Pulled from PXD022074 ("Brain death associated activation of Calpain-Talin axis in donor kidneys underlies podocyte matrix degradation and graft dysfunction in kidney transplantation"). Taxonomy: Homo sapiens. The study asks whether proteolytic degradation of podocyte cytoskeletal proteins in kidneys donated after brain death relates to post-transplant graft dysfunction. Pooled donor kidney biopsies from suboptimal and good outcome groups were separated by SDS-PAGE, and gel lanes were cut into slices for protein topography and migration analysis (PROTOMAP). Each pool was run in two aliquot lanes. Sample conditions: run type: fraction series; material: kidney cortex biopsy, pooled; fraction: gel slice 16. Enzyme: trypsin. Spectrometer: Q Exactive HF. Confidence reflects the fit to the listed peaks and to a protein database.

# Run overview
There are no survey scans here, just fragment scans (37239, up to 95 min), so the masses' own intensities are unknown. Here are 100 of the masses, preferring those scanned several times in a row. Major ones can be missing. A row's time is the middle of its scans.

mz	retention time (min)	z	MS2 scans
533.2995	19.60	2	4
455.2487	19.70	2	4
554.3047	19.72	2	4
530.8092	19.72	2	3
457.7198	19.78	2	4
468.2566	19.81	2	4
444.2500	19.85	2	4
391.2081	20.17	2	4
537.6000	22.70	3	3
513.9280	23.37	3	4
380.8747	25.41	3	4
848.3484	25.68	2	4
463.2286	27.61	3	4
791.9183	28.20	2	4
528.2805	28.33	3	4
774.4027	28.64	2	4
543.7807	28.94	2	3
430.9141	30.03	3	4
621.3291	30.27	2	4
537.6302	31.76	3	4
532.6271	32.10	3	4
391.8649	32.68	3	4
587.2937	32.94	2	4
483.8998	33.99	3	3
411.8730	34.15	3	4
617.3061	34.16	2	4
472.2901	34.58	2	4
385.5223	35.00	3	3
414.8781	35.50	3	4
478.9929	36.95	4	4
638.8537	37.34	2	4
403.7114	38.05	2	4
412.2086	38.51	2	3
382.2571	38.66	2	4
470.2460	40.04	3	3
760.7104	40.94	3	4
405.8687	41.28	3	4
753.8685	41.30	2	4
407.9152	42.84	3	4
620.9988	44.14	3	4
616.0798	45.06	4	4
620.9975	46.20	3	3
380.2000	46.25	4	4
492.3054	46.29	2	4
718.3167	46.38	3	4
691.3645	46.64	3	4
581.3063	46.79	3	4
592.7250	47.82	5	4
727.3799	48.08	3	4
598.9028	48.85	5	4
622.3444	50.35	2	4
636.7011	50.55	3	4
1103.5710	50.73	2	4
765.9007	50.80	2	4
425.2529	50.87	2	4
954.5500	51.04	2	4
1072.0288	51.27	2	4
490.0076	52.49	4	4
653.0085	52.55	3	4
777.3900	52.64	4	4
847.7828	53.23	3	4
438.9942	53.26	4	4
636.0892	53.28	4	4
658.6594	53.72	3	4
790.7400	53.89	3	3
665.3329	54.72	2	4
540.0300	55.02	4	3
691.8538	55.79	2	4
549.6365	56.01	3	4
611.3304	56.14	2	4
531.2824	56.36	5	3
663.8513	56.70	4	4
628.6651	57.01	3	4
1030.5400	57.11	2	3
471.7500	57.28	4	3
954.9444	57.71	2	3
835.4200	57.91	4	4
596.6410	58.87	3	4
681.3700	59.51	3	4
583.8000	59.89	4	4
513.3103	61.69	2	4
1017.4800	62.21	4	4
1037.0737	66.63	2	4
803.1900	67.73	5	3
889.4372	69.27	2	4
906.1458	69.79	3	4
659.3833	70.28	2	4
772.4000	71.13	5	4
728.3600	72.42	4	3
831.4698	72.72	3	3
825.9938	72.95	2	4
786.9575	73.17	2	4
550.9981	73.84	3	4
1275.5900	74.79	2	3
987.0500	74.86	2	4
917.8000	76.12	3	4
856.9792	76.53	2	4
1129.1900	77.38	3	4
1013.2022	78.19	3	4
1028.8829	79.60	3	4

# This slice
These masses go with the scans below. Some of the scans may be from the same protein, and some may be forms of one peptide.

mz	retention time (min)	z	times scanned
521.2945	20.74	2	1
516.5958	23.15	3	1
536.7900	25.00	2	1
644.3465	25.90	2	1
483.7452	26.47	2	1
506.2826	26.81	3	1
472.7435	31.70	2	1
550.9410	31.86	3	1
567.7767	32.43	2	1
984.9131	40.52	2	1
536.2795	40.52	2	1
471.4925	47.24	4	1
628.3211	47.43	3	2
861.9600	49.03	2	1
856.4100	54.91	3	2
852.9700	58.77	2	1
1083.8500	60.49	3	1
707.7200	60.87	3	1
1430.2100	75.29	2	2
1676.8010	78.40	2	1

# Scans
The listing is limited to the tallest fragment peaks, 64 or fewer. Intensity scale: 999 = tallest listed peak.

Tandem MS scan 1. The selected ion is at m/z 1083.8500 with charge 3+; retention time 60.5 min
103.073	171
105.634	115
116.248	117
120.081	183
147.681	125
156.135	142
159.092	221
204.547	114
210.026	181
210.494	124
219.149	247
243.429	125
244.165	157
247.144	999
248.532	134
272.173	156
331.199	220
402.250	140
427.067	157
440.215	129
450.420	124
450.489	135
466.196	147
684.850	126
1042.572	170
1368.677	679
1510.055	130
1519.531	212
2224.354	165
Peaks accounted for: y_3 +QVR at 402.250 | y_9 at 1042.572 | y_12 +PDN at 1368.677 | y_12²⁺ at 684.850 | b_5-NH3 at 466.196 | internal LPDN at 440.215 | immonium F at 120.081
Top candidate: N(deam)GNPVAENFRM(ox)EEVYLPDNINEGQVQVR via the M+1 peak
Reliability: very low, 30%
Not ruled out: NGN(deam)PVAENFRM(ox)EEVYLPDNINEGQVQVR via the M+1 peak (very low, 15%); NGNPVAENFRM(ox)EEVYLPDNINEGQVQVR via the M+2 peak (very low, 10%); NGNPVAEN(deam)FRM(ox)EEVYLPDNINEGQVQVR via the M+1 peak (very low, 5%); something unlisted (low, 40%)
The 1 Da shift has two readings: isotope or deamidation.

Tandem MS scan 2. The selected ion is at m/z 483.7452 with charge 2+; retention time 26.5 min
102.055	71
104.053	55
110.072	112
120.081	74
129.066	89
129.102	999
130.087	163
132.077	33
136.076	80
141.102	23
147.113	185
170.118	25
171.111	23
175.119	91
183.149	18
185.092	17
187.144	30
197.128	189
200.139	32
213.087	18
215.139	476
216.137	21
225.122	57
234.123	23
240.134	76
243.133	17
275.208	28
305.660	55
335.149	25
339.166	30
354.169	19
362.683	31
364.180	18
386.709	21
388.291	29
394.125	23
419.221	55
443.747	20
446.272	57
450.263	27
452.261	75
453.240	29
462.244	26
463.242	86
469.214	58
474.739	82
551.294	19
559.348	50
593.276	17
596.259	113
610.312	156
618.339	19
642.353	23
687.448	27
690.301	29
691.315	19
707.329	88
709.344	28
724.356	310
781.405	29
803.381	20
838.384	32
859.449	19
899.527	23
Peaks accounted for: none made
Top candidate: unknown

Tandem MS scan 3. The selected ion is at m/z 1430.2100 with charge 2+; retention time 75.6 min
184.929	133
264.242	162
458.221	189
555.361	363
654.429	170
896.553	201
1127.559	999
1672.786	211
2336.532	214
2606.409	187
Peaks accounted for: y_5 at 555.361 | y_6 +V at 654.429 | y_8 +LE at 896.553 | y_21²⁺ at 1127.559 | b_4 at 458.221
Top candidate: ESQIFPPTTGGAELMC(cam)QDLEVPLLGR via the M+1 peak
Reliability: low, 60%
Not ruled out: something unlisted (low, 40%)

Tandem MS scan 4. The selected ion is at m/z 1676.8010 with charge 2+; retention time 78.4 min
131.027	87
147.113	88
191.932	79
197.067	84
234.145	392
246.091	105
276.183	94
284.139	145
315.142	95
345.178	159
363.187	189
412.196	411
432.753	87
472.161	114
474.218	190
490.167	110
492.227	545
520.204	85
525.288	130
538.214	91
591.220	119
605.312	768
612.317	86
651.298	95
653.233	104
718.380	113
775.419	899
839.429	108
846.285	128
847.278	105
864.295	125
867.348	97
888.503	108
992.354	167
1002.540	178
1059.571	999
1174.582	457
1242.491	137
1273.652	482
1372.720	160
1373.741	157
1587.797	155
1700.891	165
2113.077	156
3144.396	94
Peaks accounted for: y_1 +K at 147.113 | y_2 +S at 234.145 | y_3 +E at 363.187 | y_4 +E at 492.227 | y_5 +I at 605.312 | y_7 +GI at 775.419 | y_8 +I at 888.503 | y_10 +GG at 1002.540 | y_11 +G at 1059.571 | y_12 +D at 1174.582 | y_13 +V at 1273.652 | y_14 +V at 1372.720 | y_16 +SQ at 1587.797 | y_17 +L at 1700.891 | b_2 +MN at 246.091 | b_4 +ED at 490.167 | b_8 at 864.295 | y_3-H2O at 345.178 | y_4-H2O at 474.218 | b_8-H2O at 846.285 | b_8-NH3 at 847.278 | internal PW at 284.139 | internal WQ at 315.142 | internal PWQ at 412.196
Top candidate: MNEDTGTDYITPWQLSQVVDGGGIGIIEESK
Reliability: high, 99%

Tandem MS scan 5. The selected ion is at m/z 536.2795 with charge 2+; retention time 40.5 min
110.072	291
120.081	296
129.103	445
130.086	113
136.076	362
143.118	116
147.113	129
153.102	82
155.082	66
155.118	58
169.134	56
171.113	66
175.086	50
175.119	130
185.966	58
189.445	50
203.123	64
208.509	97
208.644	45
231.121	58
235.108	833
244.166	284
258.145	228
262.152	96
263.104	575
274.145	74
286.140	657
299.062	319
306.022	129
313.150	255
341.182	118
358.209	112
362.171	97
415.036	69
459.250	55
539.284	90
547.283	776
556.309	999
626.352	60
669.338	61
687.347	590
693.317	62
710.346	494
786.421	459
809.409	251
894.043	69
Peaks accounted for: y_1 +K at 147.113 | y_2 +P at 244.166 | y_3 +N at 358.209 | y_4 +T at 459.250 | y_5 +P at 556.309 | y_6 +M at 687.347 | y_7 +V at 786.421 | b_3 +DGI at 286.140 | y_1-H2O at 129.103 | y_1-NH3 at 130.086 | y_3-NH3 at 341.182 | y_5-NH3 at 539.284 | y_6-H2O at 669.338 | a_3 at 258.145 | internal PTN at 313.150
Top candidate: DGIVMPTNPK
Reliability: high, 99%

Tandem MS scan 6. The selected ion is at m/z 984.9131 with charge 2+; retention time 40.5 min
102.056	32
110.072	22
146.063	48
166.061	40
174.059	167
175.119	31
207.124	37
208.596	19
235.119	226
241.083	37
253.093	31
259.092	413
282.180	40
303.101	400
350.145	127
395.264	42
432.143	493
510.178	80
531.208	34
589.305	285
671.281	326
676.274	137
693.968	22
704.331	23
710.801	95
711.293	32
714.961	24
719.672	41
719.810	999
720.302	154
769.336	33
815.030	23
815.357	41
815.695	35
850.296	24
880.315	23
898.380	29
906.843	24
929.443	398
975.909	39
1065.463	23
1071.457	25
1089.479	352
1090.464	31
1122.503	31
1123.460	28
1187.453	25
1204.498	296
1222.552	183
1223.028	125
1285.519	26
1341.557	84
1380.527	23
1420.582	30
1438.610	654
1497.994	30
Peaks accounted for: y_1 +R at 175.119 | y_6 at 589.305 | y_7 +D at 704.331 | y_10 +PGA at 929.443 | y_11 +C(cam) at 1089.479 | y_12 +D at 1204.498 | y_13 +H at 1341.557 | y_13²⁺ at 671.281 | y_14 +P at 1438.610 | y_14²⁺ at 719.810 | y_15²⁺ +V at 769.336 | y_17²⁺ +EE at 898.380 | b_1 +(ac)-M at 174.059 | b_2 +E at 303.101 | b_3 +E at 432.143 | b_4 +V at 531.208 | b_12 at 1380.527 | y_9-NH3 at 815.357 | y_11-H2O at 1071.457 | y_14-H2O²⁺ at 710.801 | y_14-NH3²⁺ at 711.293 | a_1 at 146.063 | precursor-H2O²⁺ at 975.909 | internal PH-CO at 207.124 | internal PH at 235.119 | internal EE-H2O at 241.083 | internal HD at 253.093 | internal EE at 259.092 | internal PHD at 350.145 | internal PHDC(cam) at 510.178 | immonium E at 102.056 | immonium H at 110.072
Top candidate: (ac)-MEEVPHDC(cam)PGADSAQAGR
Reliability: high, 99%

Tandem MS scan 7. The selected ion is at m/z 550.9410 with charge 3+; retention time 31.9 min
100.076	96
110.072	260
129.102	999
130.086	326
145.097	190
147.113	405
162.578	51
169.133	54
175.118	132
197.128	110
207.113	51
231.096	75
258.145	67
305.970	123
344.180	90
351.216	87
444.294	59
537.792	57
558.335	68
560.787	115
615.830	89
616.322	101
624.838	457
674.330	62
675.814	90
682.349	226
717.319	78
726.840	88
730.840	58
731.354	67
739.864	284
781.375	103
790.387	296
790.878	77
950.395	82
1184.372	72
Peaks accounted for: y_1 +K at 147.113 | y_6²⁺ at 351.216 | y_10²⁺ at 624.838 | y_11²⁺ +D at 682.349 | y_12²⁺ +D at 739.864 | y_13²⁺ +T at 790.387 | b_8 at 950.395 | y_1-H2O at 129.102 | y_1-NH3 at 130.086 | y_2-H2O at 258.145 | y_10-H2O²⁺ at 615.830 | y_10-NH3²⁺ at 616.322 | y_12-NH3²⁺ at 731.354 | y_13-H2O²⁺ at 781.375 | a_2 at 145.097
Top candidate: ATDDFREDGRLVEK
Reliability: fairly high, 90%

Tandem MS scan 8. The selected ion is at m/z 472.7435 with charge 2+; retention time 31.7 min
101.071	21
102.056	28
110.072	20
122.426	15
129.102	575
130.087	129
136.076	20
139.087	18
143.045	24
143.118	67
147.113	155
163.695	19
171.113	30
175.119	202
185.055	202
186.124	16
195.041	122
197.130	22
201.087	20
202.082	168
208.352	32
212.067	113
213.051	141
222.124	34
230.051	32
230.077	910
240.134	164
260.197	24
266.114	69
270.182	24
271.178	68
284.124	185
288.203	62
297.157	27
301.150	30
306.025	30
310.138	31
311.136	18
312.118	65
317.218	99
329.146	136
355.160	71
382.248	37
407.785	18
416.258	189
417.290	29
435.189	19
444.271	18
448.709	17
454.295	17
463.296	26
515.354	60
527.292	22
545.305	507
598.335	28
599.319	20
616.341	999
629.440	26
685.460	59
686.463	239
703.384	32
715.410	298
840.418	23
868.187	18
Peaks accounted for: y_1 +R at 175.119 | y_2 +L at 288.203 | y_3 +Q at 416.258 | y_4 +E at 545.305 | y_5 +A at 616.341 | y_6 +V at 715.410 | b_2 +DN at 230.077 | b_3 +V at 329.146 | y_2-NH3 at 271.178 | y_4-H2O at 527.292 | y_5-H2O at 598.335 | y_5-NH3 at 599.319 | b_2-H2O at 212.067 | b_2-NH3 at 213.051 | b_3-H2O at 311.136 | b_3-NH3 at 312.118 | a_2 at 202.082 | a_3 at 301.150 | internal VA-CO at 143.118 | internal VA at 171.113 | internal AE at 201.087 | immonium Q at 101.071 | immonium E at 102.056
Top candidate: DNVAEQLR
Reliability: high, 99%

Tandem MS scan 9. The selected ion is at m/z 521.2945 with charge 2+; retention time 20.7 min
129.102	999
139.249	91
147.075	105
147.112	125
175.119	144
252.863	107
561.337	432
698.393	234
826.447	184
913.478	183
Peaks accounted for: y_1 +R at 175.119 | y_5 at 561.337 | y_6 +H at 698.393 | y_7 +Q at 826.447 | y_8 +S at 913.478
Top candidate: KSQHSVLSR
Reliability: high, 99%

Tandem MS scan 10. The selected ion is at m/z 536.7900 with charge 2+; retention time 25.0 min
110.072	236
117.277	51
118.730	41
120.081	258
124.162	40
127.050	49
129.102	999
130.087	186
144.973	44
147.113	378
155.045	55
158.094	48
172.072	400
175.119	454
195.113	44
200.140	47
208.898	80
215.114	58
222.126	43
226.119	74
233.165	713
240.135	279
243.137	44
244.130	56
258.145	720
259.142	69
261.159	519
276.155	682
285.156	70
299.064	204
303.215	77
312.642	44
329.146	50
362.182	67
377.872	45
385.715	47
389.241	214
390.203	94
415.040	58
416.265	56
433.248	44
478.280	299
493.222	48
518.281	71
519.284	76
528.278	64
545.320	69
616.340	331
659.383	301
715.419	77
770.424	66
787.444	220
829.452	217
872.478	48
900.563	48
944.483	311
Relative to scan 8, this peptide measures about 128.09 Da heavier. The peaks in common include that scan's y_1, y_3, y_5 and y_6.
Peaks accounted for: y_1 +R at 175.119 | y_3 +QL at 416.265 | y_5 +AE at 616.340 | y_6 +V at 715.419 | y_7 +N at 829.452 | y_8 +D at 944.483 | b_2 +KD at 244.130 | b_5 +NVA at 528.278 | y_1-NH3 at 158.094 | b_2-H2O at 226.119
Top candidate: KDNVAEQLR
Reliability: high, 99%

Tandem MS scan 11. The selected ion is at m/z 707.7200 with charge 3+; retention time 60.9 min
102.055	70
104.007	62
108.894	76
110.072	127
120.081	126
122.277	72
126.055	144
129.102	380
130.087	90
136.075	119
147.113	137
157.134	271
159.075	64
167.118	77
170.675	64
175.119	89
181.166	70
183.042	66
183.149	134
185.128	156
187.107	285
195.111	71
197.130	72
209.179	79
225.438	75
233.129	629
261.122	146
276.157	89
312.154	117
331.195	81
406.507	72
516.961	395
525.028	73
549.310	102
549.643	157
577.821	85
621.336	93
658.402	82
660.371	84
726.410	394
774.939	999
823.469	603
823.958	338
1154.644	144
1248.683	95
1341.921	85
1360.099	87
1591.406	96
Peaks accounted for: y_1 +R at 175.119 | y_10 at 1154.644 | y_10²⁺ at 577.821 | y_11²⁺ +S at 621.336 | y_13²⁺ +PL at 726.410 | y_14²⁺ +P at 774.939 | y_15²⁺ +P at 823.469 | b_3 +DVP at 312.154 | a_2 at 187.107 | immonium E at 102.055 | immonium Y at 136.075
Top candidate: DVPYPPPLSPAIEAIQKER via the M+1 peak
Reliability: fairly high, 90%

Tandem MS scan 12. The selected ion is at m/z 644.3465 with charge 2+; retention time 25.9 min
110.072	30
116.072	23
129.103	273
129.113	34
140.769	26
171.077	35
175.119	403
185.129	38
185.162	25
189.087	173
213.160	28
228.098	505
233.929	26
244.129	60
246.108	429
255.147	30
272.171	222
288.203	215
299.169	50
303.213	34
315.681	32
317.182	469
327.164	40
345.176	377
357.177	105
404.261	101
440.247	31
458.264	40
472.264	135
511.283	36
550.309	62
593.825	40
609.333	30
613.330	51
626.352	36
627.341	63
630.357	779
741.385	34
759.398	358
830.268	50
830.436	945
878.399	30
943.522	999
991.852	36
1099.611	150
Peaks accounted for: y_1 +R at 175.119 | y_2 +K at 303.213 | y_3 +T at 404.261 | y_5 +PE at 630.357 | y_6 +E at 759.398 | y_7 +A at 830.436 | y_8 +I at 943.522 | y_8²⁺ at 472.264 | y_10 +GV at 1099.611 | y_10²⁺ at 550.309 | y_11²⁺ +S at 593.825 | b_2 +TS at 189.087 | b_3 +G at 246.108 | b_4 +V at 345.176 | b_5 +I at 458.264 | y_5-NH3 at 613.330 | y_6-H2O at 741.385 | b_2-H2O at 171.077 | b_3-H2O at 228.098 | b_4-H2O at 327.164 | b_5-H2O at 440.247 | b_6-H2O at 511.283 | a_4 at 317.182 | internal IA at 185.129 | internal VI at 213.160 | internal SGV at 244.129 | immonium R at 129.113
Top candidate: TSGVIAEPETKR
Reliability: high, 99%

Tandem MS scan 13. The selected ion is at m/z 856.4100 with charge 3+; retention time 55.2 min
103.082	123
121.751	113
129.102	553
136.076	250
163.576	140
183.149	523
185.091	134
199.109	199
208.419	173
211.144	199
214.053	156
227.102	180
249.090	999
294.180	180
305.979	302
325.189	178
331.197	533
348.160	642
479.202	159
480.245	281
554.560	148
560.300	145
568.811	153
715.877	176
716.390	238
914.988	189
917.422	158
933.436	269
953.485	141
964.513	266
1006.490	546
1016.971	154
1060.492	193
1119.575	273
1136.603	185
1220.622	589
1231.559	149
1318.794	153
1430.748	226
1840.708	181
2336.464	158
Peaks accounted for: y_4 at 479.202 | y_8 at 933.436 | y_18²⁺ at 917.422 | y_21²⁺ +GAA at 1016.971 | y_22²⁺ +S at 1060.492 | b_2 +TM(ox) at 249.090 | b_3 +V at 348.160 | b_2-CH4SO at 185.091
Top candidate: TM(ox)VVSGAAGAC(cam)GSVAGQIGHFLGC(cam)SR via the M+1 peak
Reliability: fairly high, 90%

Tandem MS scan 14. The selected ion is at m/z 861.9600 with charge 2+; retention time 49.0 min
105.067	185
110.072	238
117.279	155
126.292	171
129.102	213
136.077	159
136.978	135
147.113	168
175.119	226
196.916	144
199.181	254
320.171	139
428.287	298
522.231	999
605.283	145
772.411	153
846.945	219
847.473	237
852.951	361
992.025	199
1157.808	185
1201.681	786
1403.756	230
Peaks accounted for: y_1 +R at 175.119 | y_9 at 847.473 | y_13 at 1201.681 | y_15 +SD at 1403.756 | b_2 +YR at 320.171 | b_4 +SD at 522.231 | precursor-H2O²⁺ at 852.951 | immonium Y at 136.077
Top candidate: YRSDGALLLGASSLSGR
Reliability: medium, 75%
Not ruled out: something unlisted (very low, 25%)

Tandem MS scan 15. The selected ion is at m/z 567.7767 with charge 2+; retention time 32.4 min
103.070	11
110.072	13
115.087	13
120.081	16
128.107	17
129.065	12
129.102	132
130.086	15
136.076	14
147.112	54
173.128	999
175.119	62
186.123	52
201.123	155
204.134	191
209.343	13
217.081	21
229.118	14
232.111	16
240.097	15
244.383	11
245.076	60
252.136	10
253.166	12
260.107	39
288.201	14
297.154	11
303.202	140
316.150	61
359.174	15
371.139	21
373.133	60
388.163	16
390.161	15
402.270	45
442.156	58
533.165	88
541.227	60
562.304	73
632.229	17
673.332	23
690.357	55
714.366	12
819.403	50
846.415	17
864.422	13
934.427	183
Peaks accounted for: y_1 +K at 147.112 | y_2 +G at 204.134 | y_3 +V at 303.202 | y_4 +V at 402.270 | y_5 +C(cam) at 562.304 | y_6 +Q at 690.357 | y_7 +E at 819.403 | y_8 +D at 934.427 | b_2 +SL at 201.123 | b_3 +D at 316.150 | y_1-H2O at 129.102 | y_1-NH3 at 130.086 | y_2-H2O at 186.123 | y_6-NH3 at 673.332 | a_2 at 173.128 | internal DE-CO at 217.081 | internal LD at 229.118 | internal C(cam)V-CO at 232.111 | internal DE at 245.076 | internal C(cam)V at 260.107 | internal C(cam)VV at 359.174 | internal DEQ at 373.133 | internal QC(cam)V at 388.163 | internal DEQC(cam) at 533.165
Top candidate: SLDEQC(cam)VVGK
Reliability: high, 99%

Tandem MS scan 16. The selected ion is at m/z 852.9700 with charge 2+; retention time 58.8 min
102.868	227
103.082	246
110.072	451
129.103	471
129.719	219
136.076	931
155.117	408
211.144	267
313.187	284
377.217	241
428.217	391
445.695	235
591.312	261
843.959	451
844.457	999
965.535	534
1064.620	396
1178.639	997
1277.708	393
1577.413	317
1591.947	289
Peaks accounted for: y_3 +TTR at 377.217 | y_8 at 965.535 | y_9 +V at 1064.620 | y_10 +N at 1178.639 | y_11 +V at 1277.708 | b_1 +(+26)-K at 155.117 | b_3 +GT at 313.187 | b_4 +D at 428.217 | precursor-H2O²⁺ at 843.959 | precursor-NH3²⁺ at 844.457
Top candidate: (+26)-KGTDVNVFNTILTTR
Reliability: medium, 65%
Not ruled out: something unlisted (very low, 35%)

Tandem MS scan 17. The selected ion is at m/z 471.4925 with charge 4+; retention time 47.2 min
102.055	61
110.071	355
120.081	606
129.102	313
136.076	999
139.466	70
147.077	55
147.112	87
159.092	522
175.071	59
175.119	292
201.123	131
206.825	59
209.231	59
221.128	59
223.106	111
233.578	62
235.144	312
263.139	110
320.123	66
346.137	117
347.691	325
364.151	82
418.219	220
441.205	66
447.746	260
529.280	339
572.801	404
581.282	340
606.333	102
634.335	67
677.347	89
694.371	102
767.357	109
Peaks accounted for: y_1 +R at 175.119 | y_5 at 694.371 | y_5²⁺ at 347.691 | y_7²⁺ +SI at 447.746 | y_8²⁺ +Y at 529.280 | y_9²⁺ +S at 572.801 | b_2 +YV at 263.139 | y_5-NH3 at 677.347 | a_2 at 235.144 | internal IS at 201.123 | internal FTD-H2O at 346.137 | internal FTD at 364.151 | immonium E at 102.055 | immonium H at 110.071 | immonium F at 120.081 | immonium Y at 136.076
Top candidate: YVFTDISYSIPHRER
Reliability: fairly high, 90%

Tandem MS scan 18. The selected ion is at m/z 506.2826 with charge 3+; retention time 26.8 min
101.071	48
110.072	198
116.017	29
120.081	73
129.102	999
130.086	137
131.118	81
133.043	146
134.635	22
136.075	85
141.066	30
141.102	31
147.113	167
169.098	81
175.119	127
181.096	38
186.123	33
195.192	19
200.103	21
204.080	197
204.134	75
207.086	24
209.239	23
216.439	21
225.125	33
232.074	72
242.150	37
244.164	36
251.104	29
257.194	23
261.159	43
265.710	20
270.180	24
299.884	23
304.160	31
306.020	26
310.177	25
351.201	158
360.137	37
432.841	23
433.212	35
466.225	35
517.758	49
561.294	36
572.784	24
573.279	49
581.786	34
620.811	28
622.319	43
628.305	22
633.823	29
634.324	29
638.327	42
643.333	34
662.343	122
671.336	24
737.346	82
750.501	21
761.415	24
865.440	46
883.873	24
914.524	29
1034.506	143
Peaks accounted for: y_1 +R at 175.119 | y_2 +E at 304.160 | y_4 +KE at 561.294 | y_5 +T at 662.343 | y_6 +V at 761.415 | y_9 +SGE at 1034.506 | y_9²⁺ at 517.758 | y_10²⁺ +Q at 581.786 | y_11²⁺ +L at 638.327 | y_10-H2O²⁺ at 572.784 | y_10-NH3²⁺ at 573.279 | immonium Q at 101.071
Top candidate: LKLQSGEVTKEER
Reliability: high, 99%
Probable second peptide in the scan: C(cam)AQYKKDGVDFGK (3+), giving y_1 at 147.113 | y_2 at 204.134 | b_2 at 232.074 | y_3 at 351.201 | y_4 at 466.225 | y_6 at 622.319 | y_7 at 737.346 | y_8 at 865.440

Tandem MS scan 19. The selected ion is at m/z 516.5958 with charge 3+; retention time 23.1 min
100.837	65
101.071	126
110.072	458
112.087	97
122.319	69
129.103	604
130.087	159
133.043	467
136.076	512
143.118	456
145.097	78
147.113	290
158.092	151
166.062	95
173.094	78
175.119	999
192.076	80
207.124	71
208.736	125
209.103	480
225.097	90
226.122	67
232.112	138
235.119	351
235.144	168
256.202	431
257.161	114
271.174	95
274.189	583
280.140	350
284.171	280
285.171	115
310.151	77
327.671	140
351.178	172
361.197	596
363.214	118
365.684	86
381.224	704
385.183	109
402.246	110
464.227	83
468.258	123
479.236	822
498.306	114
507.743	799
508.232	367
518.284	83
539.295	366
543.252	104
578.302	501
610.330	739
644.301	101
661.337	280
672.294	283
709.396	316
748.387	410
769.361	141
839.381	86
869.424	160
Peaks accounted for: y_1 +K at 147.113 | y_2 +H at 284.171 | y_3 +P at 381.224 | y_4 +S at 468.258 | y_5 +A at 539.295 | y_6 +A at 610.330 | y_7 +V at 709.396 | y_8 +C(cam) at 869.424 | b_2 +AH at 209.103 | b_3 +A at 280.140 | b_4 +A at 351.178 | b_5 +Q at 479.236 | b_6 +V at 578.302 | b_8 +TC(cam) at 839.381 | y_1-H2O at 129.103 | y_1-NH3 at 130.087 | y_3-H2O at 363.214 | y_4-NH3²⁺ at 226.122 | b_7-H2O at 661.337 | immonium Q at 101.071 | immonium H at 110.072 | immonium C(cam) at 133.043
Top candidate: AHAAQVTC(cam)VAASPHK
Reliability: high, 99%

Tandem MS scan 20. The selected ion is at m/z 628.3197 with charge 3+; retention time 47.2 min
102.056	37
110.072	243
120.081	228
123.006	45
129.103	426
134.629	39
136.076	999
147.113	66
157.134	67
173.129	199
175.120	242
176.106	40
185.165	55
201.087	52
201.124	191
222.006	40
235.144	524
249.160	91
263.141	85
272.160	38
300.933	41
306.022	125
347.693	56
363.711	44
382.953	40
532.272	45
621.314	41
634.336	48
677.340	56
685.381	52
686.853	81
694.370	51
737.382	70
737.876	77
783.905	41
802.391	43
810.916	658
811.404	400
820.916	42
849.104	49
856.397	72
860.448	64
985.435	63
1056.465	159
Same neutral mass as scan 17, at another charge and at about the same time. The peaks in common include scan 17's b_2, y_1, y_5 and y_5²⁺.
Peaks accounted for: y_1 +R at 175.120 | y_5 at 694.370 | y_5²⁺ at 347.693 | y_11²⁺ at 686.853 | y_12²⁺ +T at 737.382 | y_13²⁺ +F at 810.916 | y_14²⁺ +V at 860.448 | b_2 +YV at 263.141 | a_2 at 235.144 | internal IS-CO at 173.129 | internal IS at 201.124 | immonium E at 102.056 | immonium H at 110.072 | immonium F at 120.081 | immonium Y at 136.076
Top candidate: YVFTDISYSIPHRER
Reliability: fairly high, 90%

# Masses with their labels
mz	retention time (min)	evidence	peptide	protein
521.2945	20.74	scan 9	KSQHSVLSR	STX3
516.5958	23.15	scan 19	AHAAQVTC(cam)VAASPHK	WDR77
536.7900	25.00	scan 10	KDNVAEQLR	PTGR2
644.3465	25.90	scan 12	TSGVIAEPETKR	PPM1K
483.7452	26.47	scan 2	not assigned	-
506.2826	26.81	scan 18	LKLQSGEVTKEER	KIAA1191
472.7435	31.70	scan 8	DNVAEQLR	PTGR2
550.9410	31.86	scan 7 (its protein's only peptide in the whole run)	ATDDFREDGRLVEK	TRUB2 (rests on one peptide)
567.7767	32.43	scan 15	SLDEQC(cam)VVGK	PLSCR1
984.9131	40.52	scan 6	(ac)-MEEVPHDC(cam)PGADSAQAGR	NUBP1
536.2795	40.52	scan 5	DGIVMPTNPK	F11R
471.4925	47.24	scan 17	YVFTDISYSIPHRER	MRPS22
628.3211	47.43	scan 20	YVFTDISYSIPHRER	MRPS22
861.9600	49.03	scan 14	YRSDGALLLGASSLSGR (uncertain)	WDR77, if the peptide is right
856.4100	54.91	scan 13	TM(ox)VVSGAAGAC(cam)GSVAGQIGHFLGC(cam)SR via the M+1 peak	PTGR2
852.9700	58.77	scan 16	(+26)-KGTDVNVFNTILTTR (uncertain)	ANXA1, if the peptide is right
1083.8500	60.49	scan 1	N(deam)GNPVAENFRM(ox)EEVYLPDNINEGQVQVR via the M+1 peak (only a guess)	PTGR2, if the peptide is right
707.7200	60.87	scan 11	DVPYPPPLSPAIEAIQKER via the M+1 peak	PTGR2
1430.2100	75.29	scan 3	ESQIFPPTTGGAELMC(cam)QDLEVPLLGR via the M+1 peak (uncertain)	NUBP1, if the peptide is right
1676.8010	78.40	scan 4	MNEDTGTDYITPWQLSQVVDGGGIGIIEESK	PTGR2

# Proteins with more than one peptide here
- Scans 4, 8, 10, 11 and 13: 5 peptides of Prostaglandin reductase 2 (PTGR2, Q8N8N7). These scans cover residues 56-86, 157-182, 210-218 and 262-280 of its 351 residues. Scan 1 may belong here too.